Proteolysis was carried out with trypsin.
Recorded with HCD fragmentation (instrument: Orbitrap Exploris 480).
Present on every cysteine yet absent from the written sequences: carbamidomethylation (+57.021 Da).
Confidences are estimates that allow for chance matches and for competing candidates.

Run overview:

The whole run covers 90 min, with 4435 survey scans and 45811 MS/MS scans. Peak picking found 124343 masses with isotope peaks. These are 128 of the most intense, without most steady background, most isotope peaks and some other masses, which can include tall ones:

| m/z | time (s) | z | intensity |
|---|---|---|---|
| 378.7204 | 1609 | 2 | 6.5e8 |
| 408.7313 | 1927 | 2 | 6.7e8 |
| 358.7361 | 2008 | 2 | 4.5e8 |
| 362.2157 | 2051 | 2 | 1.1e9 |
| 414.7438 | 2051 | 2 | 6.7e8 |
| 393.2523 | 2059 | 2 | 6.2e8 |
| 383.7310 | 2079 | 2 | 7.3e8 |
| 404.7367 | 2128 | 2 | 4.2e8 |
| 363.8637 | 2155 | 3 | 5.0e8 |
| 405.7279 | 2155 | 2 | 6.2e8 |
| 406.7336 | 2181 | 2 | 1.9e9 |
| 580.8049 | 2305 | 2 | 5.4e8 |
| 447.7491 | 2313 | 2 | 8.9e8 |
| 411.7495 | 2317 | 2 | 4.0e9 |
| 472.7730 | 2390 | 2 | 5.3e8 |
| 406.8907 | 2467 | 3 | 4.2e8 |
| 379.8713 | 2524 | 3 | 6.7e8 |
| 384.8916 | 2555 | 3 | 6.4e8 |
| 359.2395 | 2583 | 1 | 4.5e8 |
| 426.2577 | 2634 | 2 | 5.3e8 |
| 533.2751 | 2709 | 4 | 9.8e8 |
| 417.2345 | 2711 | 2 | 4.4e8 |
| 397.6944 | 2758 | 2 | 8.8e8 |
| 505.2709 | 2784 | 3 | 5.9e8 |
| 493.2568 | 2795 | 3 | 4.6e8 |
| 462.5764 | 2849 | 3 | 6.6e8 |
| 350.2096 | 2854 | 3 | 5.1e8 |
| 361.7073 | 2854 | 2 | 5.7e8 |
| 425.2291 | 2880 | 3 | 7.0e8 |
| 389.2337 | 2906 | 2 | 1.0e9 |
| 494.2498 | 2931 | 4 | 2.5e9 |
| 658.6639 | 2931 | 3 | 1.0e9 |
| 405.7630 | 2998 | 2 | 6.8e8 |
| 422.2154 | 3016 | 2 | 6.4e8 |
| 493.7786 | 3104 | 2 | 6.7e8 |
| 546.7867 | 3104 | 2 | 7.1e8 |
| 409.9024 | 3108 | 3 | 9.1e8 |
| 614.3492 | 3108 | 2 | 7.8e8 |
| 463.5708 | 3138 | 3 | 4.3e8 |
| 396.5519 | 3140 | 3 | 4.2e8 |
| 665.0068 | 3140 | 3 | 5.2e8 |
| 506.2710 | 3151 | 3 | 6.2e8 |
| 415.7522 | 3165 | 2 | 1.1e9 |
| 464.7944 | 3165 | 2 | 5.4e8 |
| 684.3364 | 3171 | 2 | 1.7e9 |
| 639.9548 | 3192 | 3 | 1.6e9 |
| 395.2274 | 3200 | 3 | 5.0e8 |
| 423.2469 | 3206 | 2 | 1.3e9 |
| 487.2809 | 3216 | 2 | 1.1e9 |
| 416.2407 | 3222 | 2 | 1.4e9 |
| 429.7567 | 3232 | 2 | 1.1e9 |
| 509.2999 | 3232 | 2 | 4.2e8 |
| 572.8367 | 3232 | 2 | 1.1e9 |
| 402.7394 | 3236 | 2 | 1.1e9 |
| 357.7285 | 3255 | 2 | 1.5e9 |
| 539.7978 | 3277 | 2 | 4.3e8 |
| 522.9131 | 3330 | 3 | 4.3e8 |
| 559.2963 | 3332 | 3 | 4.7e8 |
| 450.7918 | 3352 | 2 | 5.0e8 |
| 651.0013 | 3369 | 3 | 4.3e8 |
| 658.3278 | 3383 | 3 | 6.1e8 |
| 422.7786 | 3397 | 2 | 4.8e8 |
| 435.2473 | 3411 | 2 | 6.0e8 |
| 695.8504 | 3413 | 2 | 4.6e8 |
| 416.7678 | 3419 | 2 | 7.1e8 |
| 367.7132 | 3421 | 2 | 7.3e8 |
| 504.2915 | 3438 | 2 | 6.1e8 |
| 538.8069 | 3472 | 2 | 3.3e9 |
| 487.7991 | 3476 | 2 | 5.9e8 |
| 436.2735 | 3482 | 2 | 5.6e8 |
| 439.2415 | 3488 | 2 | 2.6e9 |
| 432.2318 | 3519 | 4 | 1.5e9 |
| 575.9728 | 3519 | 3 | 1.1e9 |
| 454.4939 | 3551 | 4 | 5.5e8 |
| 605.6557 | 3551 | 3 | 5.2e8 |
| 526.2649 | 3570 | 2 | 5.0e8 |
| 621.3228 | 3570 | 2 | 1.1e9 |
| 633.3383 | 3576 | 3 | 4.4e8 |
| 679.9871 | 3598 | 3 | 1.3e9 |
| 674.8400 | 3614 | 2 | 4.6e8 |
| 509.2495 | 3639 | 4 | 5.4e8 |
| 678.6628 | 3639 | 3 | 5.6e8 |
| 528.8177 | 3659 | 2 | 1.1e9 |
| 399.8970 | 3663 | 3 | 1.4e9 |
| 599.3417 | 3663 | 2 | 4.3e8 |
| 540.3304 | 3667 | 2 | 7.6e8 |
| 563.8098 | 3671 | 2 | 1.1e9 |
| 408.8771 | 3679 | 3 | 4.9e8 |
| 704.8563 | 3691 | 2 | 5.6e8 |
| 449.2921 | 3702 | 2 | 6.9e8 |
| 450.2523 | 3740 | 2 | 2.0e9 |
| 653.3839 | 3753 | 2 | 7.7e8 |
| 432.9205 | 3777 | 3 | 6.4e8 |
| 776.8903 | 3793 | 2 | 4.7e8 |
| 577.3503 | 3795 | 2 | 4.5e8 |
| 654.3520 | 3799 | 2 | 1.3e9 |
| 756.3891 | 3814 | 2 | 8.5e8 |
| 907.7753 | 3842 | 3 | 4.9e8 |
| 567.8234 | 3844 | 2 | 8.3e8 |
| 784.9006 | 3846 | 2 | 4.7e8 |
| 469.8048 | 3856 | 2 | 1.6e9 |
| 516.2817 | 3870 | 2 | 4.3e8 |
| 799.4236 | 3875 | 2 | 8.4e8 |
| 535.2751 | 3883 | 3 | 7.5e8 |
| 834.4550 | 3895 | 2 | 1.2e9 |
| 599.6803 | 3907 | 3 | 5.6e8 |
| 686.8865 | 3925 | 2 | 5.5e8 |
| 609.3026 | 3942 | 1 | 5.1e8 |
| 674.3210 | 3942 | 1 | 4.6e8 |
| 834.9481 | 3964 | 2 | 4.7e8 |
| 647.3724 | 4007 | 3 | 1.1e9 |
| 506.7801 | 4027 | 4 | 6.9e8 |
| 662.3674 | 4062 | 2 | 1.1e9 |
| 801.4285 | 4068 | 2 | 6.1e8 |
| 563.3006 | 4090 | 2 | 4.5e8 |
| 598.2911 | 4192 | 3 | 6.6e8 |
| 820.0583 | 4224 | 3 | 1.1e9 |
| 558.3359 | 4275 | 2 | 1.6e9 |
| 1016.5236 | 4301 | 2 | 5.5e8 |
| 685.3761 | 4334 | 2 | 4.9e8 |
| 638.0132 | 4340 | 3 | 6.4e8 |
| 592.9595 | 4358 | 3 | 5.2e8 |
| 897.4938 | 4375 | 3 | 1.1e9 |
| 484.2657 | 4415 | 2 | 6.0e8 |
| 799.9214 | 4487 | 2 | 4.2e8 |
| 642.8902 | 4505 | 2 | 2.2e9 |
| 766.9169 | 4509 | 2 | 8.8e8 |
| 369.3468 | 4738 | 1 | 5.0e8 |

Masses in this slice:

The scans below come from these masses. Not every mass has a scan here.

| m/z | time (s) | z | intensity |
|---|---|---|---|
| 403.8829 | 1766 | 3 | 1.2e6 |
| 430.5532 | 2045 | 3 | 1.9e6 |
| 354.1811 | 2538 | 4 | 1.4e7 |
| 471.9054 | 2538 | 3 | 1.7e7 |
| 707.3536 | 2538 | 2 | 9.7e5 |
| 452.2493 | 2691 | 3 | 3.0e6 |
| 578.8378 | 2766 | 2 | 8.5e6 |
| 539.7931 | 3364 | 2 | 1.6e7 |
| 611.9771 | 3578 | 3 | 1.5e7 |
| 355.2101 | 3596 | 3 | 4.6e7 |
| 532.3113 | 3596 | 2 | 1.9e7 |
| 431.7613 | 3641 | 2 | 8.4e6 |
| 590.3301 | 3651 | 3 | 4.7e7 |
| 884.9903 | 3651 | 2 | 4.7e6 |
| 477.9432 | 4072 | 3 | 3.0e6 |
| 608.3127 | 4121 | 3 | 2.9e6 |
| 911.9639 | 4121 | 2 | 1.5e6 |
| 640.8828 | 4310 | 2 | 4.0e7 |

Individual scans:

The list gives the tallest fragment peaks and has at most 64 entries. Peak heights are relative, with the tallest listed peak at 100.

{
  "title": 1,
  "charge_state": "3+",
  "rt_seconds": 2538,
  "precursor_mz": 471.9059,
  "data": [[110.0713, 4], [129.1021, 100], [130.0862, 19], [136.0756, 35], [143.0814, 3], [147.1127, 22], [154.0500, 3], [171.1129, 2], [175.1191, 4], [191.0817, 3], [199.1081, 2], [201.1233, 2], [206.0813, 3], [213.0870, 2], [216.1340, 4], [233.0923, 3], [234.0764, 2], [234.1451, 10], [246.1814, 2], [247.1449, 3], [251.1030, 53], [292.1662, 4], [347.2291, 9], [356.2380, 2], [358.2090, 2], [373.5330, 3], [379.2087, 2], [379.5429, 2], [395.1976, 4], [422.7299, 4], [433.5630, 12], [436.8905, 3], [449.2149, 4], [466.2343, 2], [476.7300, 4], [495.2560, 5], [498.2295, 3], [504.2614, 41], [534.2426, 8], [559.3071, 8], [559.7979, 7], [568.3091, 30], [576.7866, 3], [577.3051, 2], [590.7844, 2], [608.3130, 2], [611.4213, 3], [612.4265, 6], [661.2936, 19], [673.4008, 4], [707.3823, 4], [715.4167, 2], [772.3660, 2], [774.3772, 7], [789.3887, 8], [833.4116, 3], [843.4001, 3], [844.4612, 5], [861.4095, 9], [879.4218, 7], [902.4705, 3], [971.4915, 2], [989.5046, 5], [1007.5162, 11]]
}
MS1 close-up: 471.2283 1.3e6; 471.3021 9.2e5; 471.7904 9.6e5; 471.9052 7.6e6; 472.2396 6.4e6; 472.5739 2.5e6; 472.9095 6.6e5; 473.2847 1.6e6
Peak labels: 129.1021: y1-H2O | 130.0862: y1-NH3 | 136.0756: Imm-Y | 147.1127: y1 | 201.1233: int(LS) | 213.0870: int(PD) | 216.1340: y2-H2O | 234.1451: y2 | 251.1030: a2 | 292.1662: int(YK) | 347.2291: y3 | 358.2090: y6²⁺ | 379.2087: y9³⁺ | 379.5429: y9³⁺ 13C | 422.7299: y7²⁺ | 433.5630: y10³⁺ | 449.2149: int(YER) | 466.2343: p-NH3³⁺ | 476.7300: b7²⁺ | 495.2560: y8-H2O²⁺ | 498.2295: int(ERPD) | 504.2614: y8²⁺ | 534.2426: b8²⁺ | 559.3071: y5 | 559.7979: y9-NH3²⁺ | 568.3091: y9²⁺ | 577.3051: int(KYER) | 590.7844: b9²⁺ | 715.4167: y6 | 989.5046: y8-H2O | 1007.5162: y8
Top hit: DYKYERPDLSK
Probability correct: 99%

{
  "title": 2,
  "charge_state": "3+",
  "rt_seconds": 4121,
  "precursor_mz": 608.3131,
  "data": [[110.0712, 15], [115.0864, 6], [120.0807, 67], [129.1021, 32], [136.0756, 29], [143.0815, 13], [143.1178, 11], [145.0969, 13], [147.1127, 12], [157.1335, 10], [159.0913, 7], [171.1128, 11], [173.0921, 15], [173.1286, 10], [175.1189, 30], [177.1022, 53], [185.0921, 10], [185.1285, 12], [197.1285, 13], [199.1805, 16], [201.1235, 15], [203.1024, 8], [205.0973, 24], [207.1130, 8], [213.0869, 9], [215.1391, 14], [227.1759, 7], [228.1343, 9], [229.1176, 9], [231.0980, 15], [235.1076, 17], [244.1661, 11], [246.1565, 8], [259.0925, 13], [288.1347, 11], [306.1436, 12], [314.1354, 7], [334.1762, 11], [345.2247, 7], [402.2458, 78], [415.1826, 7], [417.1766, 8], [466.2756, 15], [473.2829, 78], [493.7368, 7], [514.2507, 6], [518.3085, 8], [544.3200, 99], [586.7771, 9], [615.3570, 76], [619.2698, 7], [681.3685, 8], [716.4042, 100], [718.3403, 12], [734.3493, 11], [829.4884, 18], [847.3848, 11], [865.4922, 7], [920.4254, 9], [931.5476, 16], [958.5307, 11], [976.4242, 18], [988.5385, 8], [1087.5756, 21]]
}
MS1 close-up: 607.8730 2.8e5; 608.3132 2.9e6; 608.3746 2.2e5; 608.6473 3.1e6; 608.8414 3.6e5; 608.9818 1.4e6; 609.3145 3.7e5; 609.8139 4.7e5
Peak labels: 115.0864: int(AA-CO) | 120.0807: Imm-F | 143.0815: int(AA) | 143.1178: int(VA-CO) | 145.0969: int(TA-CO) | 171.1128: int(VA) | 173.0921: int(TA) | 173.1286: int(TV-CO) | 175.1189: y1 | 177.1022: a2 | 185.0921: int(TT-H2O) | 197.1285: int(IT-H2O) | 201.1235: int(TV) | 203.1024: int(TT) | 205.0973: b2 | 213.0869: int(TE-H2O) | 215.1391: int(IT) | 228.1343: int(AGV) | 229.1176: int(VE) | 231.0980: int(TE) | 246.1565: y2 | 259.0925: int(EE) | 288.1347: b3-H2O | 306.1436: b3 | 345.2247: y3 | 402.2458: y4 | 417.1766: b4-H2O | 473.2829: y5 | 544.3200: y6 | 615.3570: y7 | 619.2698: b6-H2O | 716.4042: y8 | 718.3403: b7-H2O | 829.4884: y9 | 847.3848: b8-H2O | 958.5307: y10 | 976.4242: b9-H2O | 1087.5756: y11
Top hit: GFTETTVEEITAAAGVAR
Probability correct: 99%

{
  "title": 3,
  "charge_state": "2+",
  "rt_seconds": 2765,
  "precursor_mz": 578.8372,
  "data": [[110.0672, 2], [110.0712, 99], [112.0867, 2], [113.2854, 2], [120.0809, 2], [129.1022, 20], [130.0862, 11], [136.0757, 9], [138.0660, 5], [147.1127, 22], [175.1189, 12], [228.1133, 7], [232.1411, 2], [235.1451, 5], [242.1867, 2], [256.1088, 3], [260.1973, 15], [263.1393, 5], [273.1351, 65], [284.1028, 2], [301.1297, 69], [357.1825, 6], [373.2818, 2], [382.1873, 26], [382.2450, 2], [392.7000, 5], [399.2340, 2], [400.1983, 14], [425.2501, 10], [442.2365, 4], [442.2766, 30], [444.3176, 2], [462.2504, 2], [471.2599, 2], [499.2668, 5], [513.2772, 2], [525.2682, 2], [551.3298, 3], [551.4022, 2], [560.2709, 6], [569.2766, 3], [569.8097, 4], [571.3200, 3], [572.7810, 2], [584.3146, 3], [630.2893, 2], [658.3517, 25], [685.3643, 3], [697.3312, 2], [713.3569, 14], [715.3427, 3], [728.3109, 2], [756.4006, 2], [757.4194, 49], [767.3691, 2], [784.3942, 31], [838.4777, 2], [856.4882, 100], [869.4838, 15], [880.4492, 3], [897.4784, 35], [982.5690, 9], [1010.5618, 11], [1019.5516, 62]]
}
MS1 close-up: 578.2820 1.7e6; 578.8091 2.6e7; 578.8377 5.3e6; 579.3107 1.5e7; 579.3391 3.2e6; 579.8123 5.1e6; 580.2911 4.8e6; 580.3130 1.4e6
Peak labels: 112.0867: Imm-R-NH3 | 129.1022: y1-H2O | 130.0862: y1-NH3 | 147.1127: y1 | 242.1867: y2-H2O | 260.1973: y2 | 357.1825: b6²⁺ | 373.2818: y3 | 392.7000: b7²⁺ | 444.3176: y4 | 513.2772: b4 | 584.3146: b5 | 685.3643: a6 | 713.3569: b6 | 756.4006: a7 | 767.3691: b7-NH3 | 784.3942: b7 | 869.4838: a8 | 880.4492: b8-NH3 | 897.4784: b8 | 982.5690: a9 | 1010.5618: b9
Top hit: RVEQAEALLK
Probability correct: 99%

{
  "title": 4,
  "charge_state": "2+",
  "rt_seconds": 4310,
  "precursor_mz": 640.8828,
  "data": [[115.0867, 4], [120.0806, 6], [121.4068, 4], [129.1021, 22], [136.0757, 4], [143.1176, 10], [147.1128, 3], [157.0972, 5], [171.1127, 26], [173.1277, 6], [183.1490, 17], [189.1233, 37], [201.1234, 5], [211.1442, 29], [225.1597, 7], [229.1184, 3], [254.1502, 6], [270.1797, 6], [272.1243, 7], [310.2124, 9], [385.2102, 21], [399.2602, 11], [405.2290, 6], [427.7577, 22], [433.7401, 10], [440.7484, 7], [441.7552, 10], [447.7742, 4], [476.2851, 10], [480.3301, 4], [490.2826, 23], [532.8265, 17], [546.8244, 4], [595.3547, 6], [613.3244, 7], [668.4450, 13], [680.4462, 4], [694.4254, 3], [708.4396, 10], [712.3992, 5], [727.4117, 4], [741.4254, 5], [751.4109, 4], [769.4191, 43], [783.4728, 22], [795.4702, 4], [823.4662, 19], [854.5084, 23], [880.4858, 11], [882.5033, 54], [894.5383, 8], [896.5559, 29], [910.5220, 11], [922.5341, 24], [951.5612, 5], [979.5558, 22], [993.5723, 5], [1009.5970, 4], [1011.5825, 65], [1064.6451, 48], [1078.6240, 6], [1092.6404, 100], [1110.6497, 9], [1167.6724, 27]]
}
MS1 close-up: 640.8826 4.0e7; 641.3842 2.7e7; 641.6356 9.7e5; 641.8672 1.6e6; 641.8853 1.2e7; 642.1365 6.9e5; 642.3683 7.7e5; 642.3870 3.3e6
Peak labels: 129.1021: int(GV-CO) | 143.1176: a2 | 157.0972: int(GV) | 171.1127: b2 | 183.1490: int(LP-CO) | 189.1233: y2 | 201.1234: int(DL-CO) | 211.1442: int(LP) | 229.1184: int(DL) | 270.1797: b3 | 272.1243: int(GVD) | 310.2124: int(PLV) | 385.2102: b4 | 399.2602: y4 | 441.7552: b8²⁺ | 480.3301: int(RLPL) | 490.2826: b9²⁺ | 546.8244: b10²⁺ | 613.3244: b6 | 668.4450: y6 | 741.4254: a7 | 751.4109: b7-H2O | 769.4191: b7 | 783.4728: y7 | 854.5084: a8 | 882.5033: b8 | 896.5559: y8 | 951.5612: a9 | 979.5558: b9 | 993.5723: y9-H2O | 1011.5825: y9 | 1064.6451: a10 | 1092.6404: b10 | 1110.6497: y10 | 1167.6724: y11
Top hit: LGVDLDRLPLVA
Probability correct: 99%

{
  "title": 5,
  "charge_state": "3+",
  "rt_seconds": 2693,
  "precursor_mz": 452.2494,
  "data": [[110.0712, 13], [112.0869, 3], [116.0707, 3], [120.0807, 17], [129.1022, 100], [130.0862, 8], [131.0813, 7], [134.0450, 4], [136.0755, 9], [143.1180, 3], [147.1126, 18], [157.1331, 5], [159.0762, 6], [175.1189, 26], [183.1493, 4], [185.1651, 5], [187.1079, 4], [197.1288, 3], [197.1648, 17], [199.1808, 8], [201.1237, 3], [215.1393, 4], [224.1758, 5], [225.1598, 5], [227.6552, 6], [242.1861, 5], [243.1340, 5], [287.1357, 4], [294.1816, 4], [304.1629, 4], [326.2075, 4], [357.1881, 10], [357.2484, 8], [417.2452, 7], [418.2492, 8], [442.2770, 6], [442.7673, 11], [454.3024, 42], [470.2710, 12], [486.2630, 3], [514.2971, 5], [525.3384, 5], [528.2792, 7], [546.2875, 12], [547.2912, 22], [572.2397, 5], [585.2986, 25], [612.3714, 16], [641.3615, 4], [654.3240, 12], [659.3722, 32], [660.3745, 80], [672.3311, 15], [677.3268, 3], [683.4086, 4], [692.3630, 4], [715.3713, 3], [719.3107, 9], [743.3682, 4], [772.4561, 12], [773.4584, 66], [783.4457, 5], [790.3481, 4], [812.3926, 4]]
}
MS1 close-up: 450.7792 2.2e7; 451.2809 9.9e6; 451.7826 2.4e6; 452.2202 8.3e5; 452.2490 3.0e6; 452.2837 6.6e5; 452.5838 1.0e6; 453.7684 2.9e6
Peak labels: 112.0869: Imm-R-NH3 | 129.1022: y1-H2O | 130.0862: y1-NH3 | 147.1126: y1 | 227.6552: y4²⁺ | 242.1861: y2-H2O | 357.1881: b3 | 357.2484: y3 | 442.2770: a4 | 454.3024: y4 | 470.2710: b4 | 525.3384: y5 | 585.2986: b5 | 612.3714: y6 | 654.3240: b6-H2O | 672.3311: b6 | 683.4086: y7 | 715.3713: a7 | 743.3682: b7 | 812.3926: b8-H2O
Top hit: REALDSASAPPIK
Probability correct: 99%

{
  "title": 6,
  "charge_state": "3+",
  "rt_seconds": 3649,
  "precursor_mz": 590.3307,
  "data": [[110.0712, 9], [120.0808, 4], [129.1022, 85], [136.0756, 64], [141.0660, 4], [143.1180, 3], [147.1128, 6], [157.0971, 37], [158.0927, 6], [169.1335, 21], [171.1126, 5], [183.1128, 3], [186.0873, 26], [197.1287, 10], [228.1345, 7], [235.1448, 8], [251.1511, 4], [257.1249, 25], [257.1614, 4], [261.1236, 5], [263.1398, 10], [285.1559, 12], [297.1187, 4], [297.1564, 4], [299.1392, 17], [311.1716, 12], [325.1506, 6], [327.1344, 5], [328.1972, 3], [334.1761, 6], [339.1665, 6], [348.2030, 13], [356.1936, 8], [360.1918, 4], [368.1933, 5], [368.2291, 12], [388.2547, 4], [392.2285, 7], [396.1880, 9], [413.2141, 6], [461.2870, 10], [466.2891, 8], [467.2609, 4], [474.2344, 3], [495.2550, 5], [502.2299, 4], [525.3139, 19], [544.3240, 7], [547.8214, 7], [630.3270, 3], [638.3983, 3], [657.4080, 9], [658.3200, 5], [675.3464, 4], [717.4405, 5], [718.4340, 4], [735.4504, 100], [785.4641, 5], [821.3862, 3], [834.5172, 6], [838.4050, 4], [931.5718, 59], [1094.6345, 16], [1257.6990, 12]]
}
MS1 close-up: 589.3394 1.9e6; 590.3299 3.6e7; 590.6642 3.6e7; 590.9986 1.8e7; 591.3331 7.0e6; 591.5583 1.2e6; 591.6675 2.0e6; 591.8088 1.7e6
Peak labels: 110.0712: Imm-H | 129.1022: a2 | 136.0756: Imm-Y | 143.1180: int(VA-CO) | 147.1128: y1 | 157.0971: b2 | 158.0927: int(AN-CO) | 169.1335: int(PV-CO) | 171.1126: int(VA) | 186.0873: int(AN) | 197.1287: int(PV) | 228.1345: b3 | 235.1448: int(VY-CO) | 251.1511: int(LH) | 257.1249: int(ANA) | 257.1614: y2-H2O | 261.1236: int(YP) | 263.1398: int(VY) | 285.1559: int(VAN) | 299.1392: int(YY-CO) | 325.1506: b4-NH3 | 327.1344: int(YY) | 334.1761: int(AVY) | 348.2030: int(PLH) | 356.1936: int(VANA) | 360.1918: int(YPV) | 368.2291: y6²⁺ | 388.2547: y3 | 396.1880: b5-NH3 | 413.2141: b5 | 461.2870: int(PLHL) | 466.2891: y8²⁺ | 495.2550: b6-NH3 | 525.3139: y4 | 544.3240: int(PVPLH) | 547.8214: y9²⁺ | 638.3983: y5 | 657.4080: int(PVPLHL) | 658.3200: b7-NH3 | 675.3464: b7 | 735.4504: y6 | 821.3862: b8-NH3 | 834.5172: y7 | 838.4050: b8 | 931.5718: y8 | 1094.6345: y9 | 1257.6990: y10
Top hit: GVANAVYYPVPLHLQK
Probability correct: 99%

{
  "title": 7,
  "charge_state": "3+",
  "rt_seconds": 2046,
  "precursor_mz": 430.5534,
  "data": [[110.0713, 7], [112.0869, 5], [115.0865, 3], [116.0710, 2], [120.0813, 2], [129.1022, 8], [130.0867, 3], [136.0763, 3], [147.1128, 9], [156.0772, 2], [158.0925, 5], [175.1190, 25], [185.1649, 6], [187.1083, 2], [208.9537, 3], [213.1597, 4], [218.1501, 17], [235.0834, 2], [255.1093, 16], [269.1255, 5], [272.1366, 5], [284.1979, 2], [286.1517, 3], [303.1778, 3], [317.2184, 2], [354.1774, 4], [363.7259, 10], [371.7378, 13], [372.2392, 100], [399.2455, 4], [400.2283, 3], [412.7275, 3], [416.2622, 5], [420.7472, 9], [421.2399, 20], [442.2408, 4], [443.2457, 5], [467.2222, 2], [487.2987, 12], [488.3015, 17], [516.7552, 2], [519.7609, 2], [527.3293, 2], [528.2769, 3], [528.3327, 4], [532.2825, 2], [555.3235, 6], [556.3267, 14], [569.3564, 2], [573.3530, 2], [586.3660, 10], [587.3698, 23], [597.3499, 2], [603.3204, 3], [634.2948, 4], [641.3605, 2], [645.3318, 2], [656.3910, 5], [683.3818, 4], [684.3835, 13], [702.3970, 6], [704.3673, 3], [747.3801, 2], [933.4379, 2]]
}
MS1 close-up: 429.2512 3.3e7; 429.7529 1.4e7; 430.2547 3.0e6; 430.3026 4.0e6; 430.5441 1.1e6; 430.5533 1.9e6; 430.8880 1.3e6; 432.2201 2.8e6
Peak labels: none made
Top hit: not identified
Some peaks fit a peptide that may have been co-isolated: DRVALQR (2+), giving 175.1190: y1 | 272.1366: b2 | 303.1778: y2 | 416.2622: y3 | 442.2408: b4 | 487.2987: y4 | 555.3235: b5 | 586.3660: y5 | 683.3818: b6

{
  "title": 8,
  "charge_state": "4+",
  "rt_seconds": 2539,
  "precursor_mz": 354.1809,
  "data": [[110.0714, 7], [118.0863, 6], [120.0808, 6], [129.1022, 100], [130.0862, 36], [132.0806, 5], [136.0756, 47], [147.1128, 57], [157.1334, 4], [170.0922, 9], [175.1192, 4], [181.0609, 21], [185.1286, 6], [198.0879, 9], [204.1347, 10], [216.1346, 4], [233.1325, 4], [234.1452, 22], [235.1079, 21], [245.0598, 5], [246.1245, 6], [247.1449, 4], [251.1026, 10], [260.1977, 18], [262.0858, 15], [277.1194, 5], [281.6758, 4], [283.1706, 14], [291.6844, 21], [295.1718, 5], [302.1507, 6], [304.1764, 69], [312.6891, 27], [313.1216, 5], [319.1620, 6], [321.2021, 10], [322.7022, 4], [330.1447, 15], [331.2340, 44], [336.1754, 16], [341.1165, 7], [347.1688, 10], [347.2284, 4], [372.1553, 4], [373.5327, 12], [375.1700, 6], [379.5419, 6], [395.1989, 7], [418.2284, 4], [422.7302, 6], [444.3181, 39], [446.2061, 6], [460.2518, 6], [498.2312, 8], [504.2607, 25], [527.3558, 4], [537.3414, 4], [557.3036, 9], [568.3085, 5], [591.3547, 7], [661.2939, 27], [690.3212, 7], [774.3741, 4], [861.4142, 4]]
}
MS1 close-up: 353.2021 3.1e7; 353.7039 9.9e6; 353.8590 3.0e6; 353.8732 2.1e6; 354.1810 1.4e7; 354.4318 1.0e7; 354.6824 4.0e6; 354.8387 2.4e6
Same neutral mass as scan 1, in a different charge state and at about the same time. Shared peaks include that scan's y1, y2, y3, y7²⁺, y8²⁺ and y9²⁺.
Peak labels: 129.1022: y1-H2O | 130.0862: y1-NH3 | 136.0756: Imm-Y | 147.1128: y1 | 216.1346: y2-H2O | 234.1452: y2 | 251.1026: a2 | 277.1194: b4-NH3²⁺ | 347.2284: y3 | 422.7302: y7²⁺ | 498.2312: int(ERPD) | 504.2607: y8²⁺ | 568.3085: y9²⁺
Top hit: DYKYERPDLSK
Probability correct: 99%

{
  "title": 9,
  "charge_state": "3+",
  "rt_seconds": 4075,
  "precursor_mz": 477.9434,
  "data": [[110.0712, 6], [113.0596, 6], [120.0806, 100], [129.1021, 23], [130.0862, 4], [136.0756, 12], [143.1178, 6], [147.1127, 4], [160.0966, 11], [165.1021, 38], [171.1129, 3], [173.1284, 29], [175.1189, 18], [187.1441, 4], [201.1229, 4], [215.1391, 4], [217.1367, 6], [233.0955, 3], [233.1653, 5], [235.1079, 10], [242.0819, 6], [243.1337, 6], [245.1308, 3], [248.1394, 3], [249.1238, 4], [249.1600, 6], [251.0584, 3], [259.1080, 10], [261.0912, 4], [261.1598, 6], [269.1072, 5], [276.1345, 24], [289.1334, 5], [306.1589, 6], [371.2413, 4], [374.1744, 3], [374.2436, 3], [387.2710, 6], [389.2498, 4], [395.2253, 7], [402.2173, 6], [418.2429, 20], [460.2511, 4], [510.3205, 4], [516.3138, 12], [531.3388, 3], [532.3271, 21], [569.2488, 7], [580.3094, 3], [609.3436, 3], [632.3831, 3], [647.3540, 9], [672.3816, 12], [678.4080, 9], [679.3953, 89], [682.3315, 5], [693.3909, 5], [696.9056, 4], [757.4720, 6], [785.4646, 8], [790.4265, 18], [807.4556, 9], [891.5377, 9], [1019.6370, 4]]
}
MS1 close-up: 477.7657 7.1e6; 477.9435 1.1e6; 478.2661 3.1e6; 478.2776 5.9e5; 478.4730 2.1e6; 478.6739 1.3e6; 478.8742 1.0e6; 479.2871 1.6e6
Peak labels: 120.0806: Imm-F | 175.1189: y1 | 187.1441: a2 | 215.1391: b2 | 371.2413: b3 | 374.1744: int(LME) | 387.2710: y3 | 516.3138: y4 | 609.3436: y10²⁺ | 647.3540: y5 | 672.3816: b6 | 757.4720: a7 | 785.4646: b7
Top hit: TIRPFGLMELVR
Probability correct: 99%

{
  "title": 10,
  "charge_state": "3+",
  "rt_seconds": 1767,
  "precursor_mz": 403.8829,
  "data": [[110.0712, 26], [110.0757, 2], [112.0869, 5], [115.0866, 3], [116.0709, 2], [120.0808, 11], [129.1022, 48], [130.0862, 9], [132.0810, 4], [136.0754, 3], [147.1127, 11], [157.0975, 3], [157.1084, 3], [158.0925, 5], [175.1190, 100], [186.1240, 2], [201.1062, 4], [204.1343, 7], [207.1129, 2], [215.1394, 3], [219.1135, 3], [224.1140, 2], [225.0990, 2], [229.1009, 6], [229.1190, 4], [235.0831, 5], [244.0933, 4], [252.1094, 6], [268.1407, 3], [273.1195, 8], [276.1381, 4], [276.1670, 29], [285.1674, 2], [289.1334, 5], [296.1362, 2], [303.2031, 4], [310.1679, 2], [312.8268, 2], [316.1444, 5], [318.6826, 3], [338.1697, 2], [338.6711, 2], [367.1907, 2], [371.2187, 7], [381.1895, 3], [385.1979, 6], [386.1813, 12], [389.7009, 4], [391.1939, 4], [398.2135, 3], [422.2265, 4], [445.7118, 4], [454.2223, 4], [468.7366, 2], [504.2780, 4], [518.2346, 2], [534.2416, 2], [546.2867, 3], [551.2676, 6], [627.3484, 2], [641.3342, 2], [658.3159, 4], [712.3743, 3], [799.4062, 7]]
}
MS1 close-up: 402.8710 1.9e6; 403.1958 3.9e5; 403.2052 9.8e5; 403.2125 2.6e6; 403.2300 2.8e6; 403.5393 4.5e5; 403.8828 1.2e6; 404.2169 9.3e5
Peak labels: 110.0712: Imm-H | 112.0869: Imm-R-NH3 | 129.1022: y1-H2O | 130.0862: y1-NH3 | 147.1127: y1 | 186.1240: y2-H2O | 204.1343: y2 | 268.1407: b2-NH3 | 276.1381: b4²⁺ | 285.1674: b2 | 303.2031: y3 | 381.1895: b6-NH3²⁺ | 389.7009: b6²⁺ | 422.2265: b3 | 445.7118: b7-NH3²⁺ | 454.2223: b7²⁺ | 534.2416: b4-NH3 | 546.2867: y5 | 551.2676: b4
Top hit: QRHEINEVGK
Probability correct: 99%

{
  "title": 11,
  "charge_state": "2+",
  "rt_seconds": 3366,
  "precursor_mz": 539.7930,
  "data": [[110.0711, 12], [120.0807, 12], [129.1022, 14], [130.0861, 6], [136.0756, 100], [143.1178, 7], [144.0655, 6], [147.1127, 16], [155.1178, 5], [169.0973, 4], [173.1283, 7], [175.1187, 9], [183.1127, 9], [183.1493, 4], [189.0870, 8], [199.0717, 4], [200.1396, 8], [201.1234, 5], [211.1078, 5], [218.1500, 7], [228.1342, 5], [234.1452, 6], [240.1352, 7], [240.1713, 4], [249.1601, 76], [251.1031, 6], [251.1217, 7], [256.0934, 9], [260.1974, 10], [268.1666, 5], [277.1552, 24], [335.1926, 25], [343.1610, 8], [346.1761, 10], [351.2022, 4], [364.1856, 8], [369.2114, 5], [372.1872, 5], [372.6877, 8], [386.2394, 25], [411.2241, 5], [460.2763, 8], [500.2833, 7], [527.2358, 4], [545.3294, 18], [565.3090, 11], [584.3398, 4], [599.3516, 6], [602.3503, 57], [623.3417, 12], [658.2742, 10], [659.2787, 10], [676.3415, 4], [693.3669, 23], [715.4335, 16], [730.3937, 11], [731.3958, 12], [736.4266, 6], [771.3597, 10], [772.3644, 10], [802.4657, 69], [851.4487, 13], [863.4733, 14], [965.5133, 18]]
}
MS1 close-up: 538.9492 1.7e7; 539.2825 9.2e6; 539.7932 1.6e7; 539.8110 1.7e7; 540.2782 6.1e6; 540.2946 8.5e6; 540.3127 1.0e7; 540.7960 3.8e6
Peak labels: 129.1022: y1-H2O | 130.0861: y1-NH3 | 136.0756: Imm-Y | 147.1127: y1 | 200.1396: a2 | 211.1078: b2-NH3 | 228.1342: b2 | 260.1974: y2 | 343.1610: b3 | 460.2763: y4 | 623.3417: y5 | 736.4266: y6 | 851.4487: y7
Top hit: INDLYAELK
Probability correct: 99%
Looks chimeric with: MFQHNIIMVNPAAK (3+), giving 218.1500: y2 | 386.2394: y4 | 500.2833: y5 | 599.3516: y6 | 658.2742: b5 | 730.3937: y7 | 771.3597: b6

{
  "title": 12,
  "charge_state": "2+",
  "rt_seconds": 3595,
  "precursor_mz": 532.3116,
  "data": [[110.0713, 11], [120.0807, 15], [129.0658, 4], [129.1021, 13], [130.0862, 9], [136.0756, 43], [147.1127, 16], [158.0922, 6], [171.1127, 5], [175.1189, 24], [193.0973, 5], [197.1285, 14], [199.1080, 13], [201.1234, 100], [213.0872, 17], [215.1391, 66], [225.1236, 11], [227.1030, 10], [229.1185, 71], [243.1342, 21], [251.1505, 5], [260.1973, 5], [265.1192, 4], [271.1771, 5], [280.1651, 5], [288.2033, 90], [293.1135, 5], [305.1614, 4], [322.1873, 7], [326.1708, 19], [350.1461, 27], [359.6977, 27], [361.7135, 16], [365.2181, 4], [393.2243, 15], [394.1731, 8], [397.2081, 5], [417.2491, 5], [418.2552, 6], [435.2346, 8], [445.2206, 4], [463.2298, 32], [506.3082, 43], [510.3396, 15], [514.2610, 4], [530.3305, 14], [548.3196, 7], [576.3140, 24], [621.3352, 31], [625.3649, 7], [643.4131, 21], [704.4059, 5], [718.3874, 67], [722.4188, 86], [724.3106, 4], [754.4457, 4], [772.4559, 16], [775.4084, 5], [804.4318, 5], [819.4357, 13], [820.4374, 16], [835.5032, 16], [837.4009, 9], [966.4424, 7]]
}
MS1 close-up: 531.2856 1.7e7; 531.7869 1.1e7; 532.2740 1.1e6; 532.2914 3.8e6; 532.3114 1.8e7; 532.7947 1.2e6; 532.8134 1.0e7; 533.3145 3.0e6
Peak labels: 110.0713: Imm-H | 129.1021: y1-H2O | 130.0862: y1-NH3 | 147.1127: y1 | 201.1234: a2 | 229.1185: b2 | 260.1973: y2 | 326.1708: int(LPD) | 350.1461: int(PDH) | 361.7135: y6²⁺ | 418.2552: y7²⁺ | 463.2298: int(LPDH) | 510.3396: y4 | 576.3140: int(PDHIL) | 625.3649: y5 | 704.4059: y6-H2O | 722.4188: y6 | 804.4318: b7 | 835.5032: y7
Top hit: DLLPDHILK
Probability correct: 99%
Looks chimeric with: ELTPDLAFR (2+), giving 175.1189: y1 | 243.1342: b2 | 322.1873: y2 | 393.2243: y3 | 506.3082: y4 | 621.3352: y5 | 718.3874: y6 | 819.4357: y7

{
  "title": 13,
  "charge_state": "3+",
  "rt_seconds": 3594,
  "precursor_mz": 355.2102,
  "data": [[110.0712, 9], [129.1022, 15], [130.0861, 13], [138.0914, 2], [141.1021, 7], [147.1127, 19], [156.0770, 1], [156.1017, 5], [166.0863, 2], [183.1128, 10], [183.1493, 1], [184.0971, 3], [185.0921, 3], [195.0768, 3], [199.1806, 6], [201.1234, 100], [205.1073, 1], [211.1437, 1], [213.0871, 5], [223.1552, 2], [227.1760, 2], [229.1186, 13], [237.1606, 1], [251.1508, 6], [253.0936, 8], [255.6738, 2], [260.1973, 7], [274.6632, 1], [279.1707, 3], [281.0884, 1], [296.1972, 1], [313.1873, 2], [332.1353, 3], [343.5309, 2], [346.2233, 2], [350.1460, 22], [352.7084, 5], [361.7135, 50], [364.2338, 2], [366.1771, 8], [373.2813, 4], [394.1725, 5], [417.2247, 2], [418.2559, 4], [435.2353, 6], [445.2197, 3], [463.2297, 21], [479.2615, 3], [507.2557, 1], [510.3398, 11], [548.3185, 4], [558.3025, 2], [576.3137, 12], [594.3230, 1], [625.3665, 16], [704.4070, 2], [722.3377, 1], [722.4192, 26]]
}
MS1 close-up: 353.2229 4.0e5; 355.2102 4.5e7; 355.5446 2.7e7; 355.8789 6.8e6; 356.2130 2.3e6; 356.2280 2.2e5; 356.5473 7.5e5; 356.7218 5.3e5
Same neutral mass as scan 12, in a different charge state and at about the same time. Recurring here: that scan's b2, y1, y2, y4, y5, y6, y6²⁺ and y7²⁺.
Peak labels: 110.0712: Imm-H | 129.1022: y1-H2O | 130.0861: y1-NH3 | 147.1127: y1 | 183.1493: int(LP-CO) | 185.0921: int(PD-CO) | 199.1806: int(LL-CO) | 201.1234: a2 | 211.1437: int(LP) | 213.0871: int(PD) | 223.1552: int(HI-CO) | 227.1760: int(LL) | 229.1186: b2 | 251.1508: int(HI) | 253.0936: int(DH) | 255.6738: y4²⁺ | 260.1973: y2 | 279.1707: y7³⁺ | 313.1873: y5²⁺ | 350.1460: int(PDH) | 352.7084: y6-H2O²⁺ | 361.7135: y6²⁺ | 364.2338: int(HIL) | 366.1771: int(DHI) | 373.2813: y3 | 418.2559: y7²⁺ | 463.2297: int(LPDH) | 479.2615: int(DHIL) | 510.3398: y4 | 576.3137: int(PDHIL) | 625.3665: y5 | 704.4070: y6-H2O | 722.4192: y6
Top hit: DLLPDHILK
Probability correct: 99%

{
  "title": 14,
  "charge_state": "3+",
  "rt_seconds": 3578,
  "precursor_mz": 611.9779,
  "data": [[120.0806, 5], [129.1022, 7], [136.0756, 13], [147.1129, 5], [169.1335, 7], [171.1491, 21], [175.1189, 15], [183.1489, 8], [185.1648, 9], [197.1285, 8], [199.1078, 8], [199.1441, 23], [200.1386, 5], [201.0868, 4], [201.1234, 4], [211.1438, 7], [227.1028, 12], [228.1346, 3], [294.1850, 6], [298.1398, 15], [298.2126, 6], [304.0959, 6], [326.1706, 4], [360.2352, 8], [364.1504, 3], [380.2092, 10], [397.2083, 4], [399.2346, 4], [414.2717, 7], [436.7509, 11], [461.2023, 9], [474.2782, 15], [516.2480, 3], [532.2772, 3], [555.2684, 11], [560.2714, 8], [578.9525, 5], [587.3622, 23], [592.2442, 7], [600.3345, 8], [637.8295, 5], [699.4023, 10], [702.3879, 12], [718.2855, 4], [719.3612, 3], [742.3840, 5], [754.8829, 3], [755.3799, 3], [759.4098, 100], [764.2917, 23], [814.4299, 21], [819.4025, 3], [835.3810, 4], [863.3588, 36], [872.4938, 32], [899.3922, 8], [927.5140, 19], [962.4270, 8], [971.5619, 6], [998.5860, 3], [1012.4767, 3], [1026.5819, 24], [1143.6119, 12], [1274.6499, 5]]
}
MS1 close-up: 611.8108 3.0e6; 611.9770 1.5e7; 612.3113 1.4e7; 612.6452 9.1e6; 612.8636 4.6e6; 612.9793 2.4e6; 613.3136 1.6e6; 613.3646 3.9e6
Peak labels: 136.0756: Imm-Y | 169.1335: a2 | 175.1189: y1 | 197.1285: b2 | 199.1078: int(PE-CO) | 200.1386: int(IN-CO) | 201.0868: int(EA) | 227.1028: int(PE) | 228.1346: int(IN) | 294.1850: y5²⁺ | 298.1398: int(PEA) | 304.0959: int(MGD) | 326.1706: b3 | 360.2352: y3 | 364.1504: int(EAY) | 380.2092: y7²⁺ | 397.2083: b4 | 436.7509: y8²⁺ | 461.2023: int(PEAY) | 474.2782: y4 | 532.2772: a5 | 560.2714: b5 | 578.9525: y16³⁺ | 587.3622: y5 | 592.2442: int(PEAYM) | 637.8295: y12²⁺ | 702.3879: y6 | 719.3612: y13²⁺ | 742.3840: y7-NH3 | 754.8829: y14²⁺ | 755.3799: y14²⁺ 13C | 759.4098: y7 | 819.4025: y15²⁺ | 863.3588: b8 | 872.4938: y8 | 962.4270: b9 | 971.5619: y9 | 1143.6119: y11 | 1274.6499: y12
Top hit: VPEAYMGDVIGDINGKR
Probability correct: 99%
Looks chimeric with: VVVIDVGEGPIK (2+), giving 147.1129: y1 | 199.1441: b2 | 298.2126: b3 | 414.2717: y4 | 600.3345: y6 | 699.4023: y7 | 814.4299: y8 | 927.5140: y9 | 1026.5819: y10

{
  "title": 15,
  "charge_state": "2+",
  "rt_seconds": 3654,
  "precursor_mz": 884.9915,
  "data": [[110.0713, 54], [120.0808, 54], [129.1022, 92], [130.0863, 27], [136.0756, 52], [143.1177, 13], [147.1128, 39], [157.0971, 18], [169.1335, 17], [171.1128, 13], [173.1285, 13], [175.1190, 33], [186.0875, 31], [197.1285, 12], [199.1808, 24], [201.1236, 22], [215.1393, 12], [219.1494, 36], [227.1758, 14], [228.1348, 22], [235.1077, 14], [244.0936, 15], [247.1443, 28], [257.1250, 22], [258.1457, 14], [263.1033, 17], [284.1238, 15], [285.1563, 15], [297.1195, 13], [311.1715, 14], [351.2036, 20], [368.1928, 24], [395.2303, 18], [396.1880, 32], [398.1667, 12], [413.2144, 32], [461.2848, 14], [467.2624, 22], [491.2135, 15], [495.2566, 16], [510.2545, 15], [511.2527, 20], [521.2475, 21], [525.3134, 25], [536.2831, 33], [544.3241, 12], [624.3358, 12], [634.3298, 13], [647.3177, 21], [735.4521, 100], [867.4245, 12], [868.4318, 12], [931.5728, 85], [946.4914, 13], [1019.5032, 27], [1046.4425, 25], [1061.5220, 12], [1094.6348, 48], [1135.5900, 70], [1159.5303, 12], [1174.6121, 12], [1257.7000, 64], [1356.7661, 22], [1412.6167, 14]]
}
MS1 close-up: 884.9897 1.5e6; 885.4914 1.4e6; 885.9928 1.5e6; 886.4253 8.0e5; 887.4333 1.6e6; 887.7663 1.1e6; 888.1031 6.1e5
Same neutral mass as scan 6, in a different charge state and at about the same time. Recurring here: scan 6's b3, b5, y1, y4, y6, y8, y9 and y10.
Peak labels: 110.0713: Imm-H | 129.1022: a2 | 130.0863: y1-NH3 | 136.0756: Imm-Y | 143.1177: int(VA-CO) | 147.1128: y1 | 157.0971: b2 | 169.1335: int(PV-CO) | 171.1128: int(VA) | 186.0875: int(AN) | 197.1285: int(PV) | 228.1348: b3 | 257.1250: int(ANA) | 258.1457: y2-NH3 | 285.1563: int(VAN) | 396.1880: b5-NH3 | 413.2144: b5 | 461.2848: int(PLHL) | 495.2566: b6-NH3 | 525.3134: y4 | 544.3241: int(PVPLH) | 735.4521: y6 | 931.5728: y8 | 1094.6348: y9 | 1257.7000: y10 | 1356.7661: y11
Top hit: GVANAVYYPVPLHLQK
Probability correct: 99%

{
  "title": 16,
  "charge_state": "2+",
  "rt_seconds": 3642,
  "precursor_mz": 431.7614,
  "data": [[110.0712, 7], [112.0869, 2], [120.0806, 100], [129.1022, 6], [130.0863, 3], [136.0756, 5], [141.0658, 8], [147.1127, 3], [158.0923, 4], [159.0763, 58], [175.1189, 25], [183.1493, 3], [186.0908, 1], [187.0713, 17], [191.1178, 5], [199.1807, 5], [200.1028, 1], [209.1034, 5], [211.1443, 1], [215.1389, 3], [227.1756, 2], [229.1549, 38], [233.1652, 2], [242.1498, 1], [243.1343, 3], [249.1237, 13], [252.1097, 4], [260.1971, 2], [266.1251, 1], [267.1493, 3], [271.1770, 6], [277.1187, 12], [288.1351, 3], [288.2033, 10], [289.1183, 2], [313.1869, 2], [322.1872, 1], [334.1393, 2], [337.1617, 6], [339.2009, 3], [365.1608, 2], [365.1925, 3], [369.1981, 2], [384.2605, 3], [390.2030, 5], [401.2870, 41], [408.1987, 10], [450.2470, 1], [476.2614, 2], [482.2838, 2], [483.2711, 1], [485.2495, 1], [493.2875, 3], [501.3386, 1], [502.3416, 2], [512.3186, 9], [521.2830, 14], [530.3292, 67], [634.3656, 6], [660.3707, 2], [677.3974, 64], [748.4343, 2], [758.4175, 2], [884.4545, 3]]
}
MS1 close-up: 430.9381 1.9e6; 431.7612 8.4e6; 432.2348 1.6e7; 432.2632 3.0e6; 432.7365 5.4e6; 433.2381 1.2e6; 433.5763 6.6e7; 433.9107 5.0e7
Peak labels: none made
Top hit: no confident match
Some peaks fit a peptide that may have been co-isolated: DAFELIR (2+), giving 175.1189: y1 | 187.0713: b2 | 288.2033: y2 | 334.1393: b3 | 401.2870: y3 | 530.3292: y4 | 677.3974: y5 | 748.4343: y6

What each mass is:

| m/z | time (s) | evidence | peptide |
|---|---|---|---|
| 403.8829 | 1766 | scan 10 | QRHEINEVGK |
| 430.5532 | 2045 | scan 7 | unknown |
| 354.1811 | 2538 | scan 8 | DYKYERPDLSK |
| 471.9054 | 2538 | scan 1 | DYKYERPDLSK |
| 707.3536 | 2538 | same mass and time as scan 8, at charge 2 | DYKYERPDLSK |
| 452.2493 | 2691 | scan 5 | REALDSASAPPIK |
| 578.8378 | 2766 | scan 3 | RVEQAEALLK |
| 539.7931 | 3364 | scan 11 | INDLYAELK |
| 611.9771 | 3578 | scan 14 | VPEAYMGDVIGDINGKR |
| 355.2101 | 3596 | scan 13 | DLLPDHILK |
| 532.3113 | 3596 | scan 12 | DLLPDHILK |
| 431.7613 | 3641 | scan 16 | unknown |
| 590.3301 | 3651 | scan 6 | GVANAVYYPVPLHLQK |
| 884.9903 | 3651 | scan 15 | GVANAVYYPVPLHLQK |
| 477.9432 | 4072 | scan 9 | TIRPFGLMELVR |
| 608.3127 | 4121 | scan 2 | GFTETTVEEITAAAGVAR |
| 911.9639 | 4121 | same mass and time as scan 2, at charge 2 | GFTETTVEEITAAAGVAR |
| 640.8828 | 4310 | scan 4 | LGVDLDRLPLVA |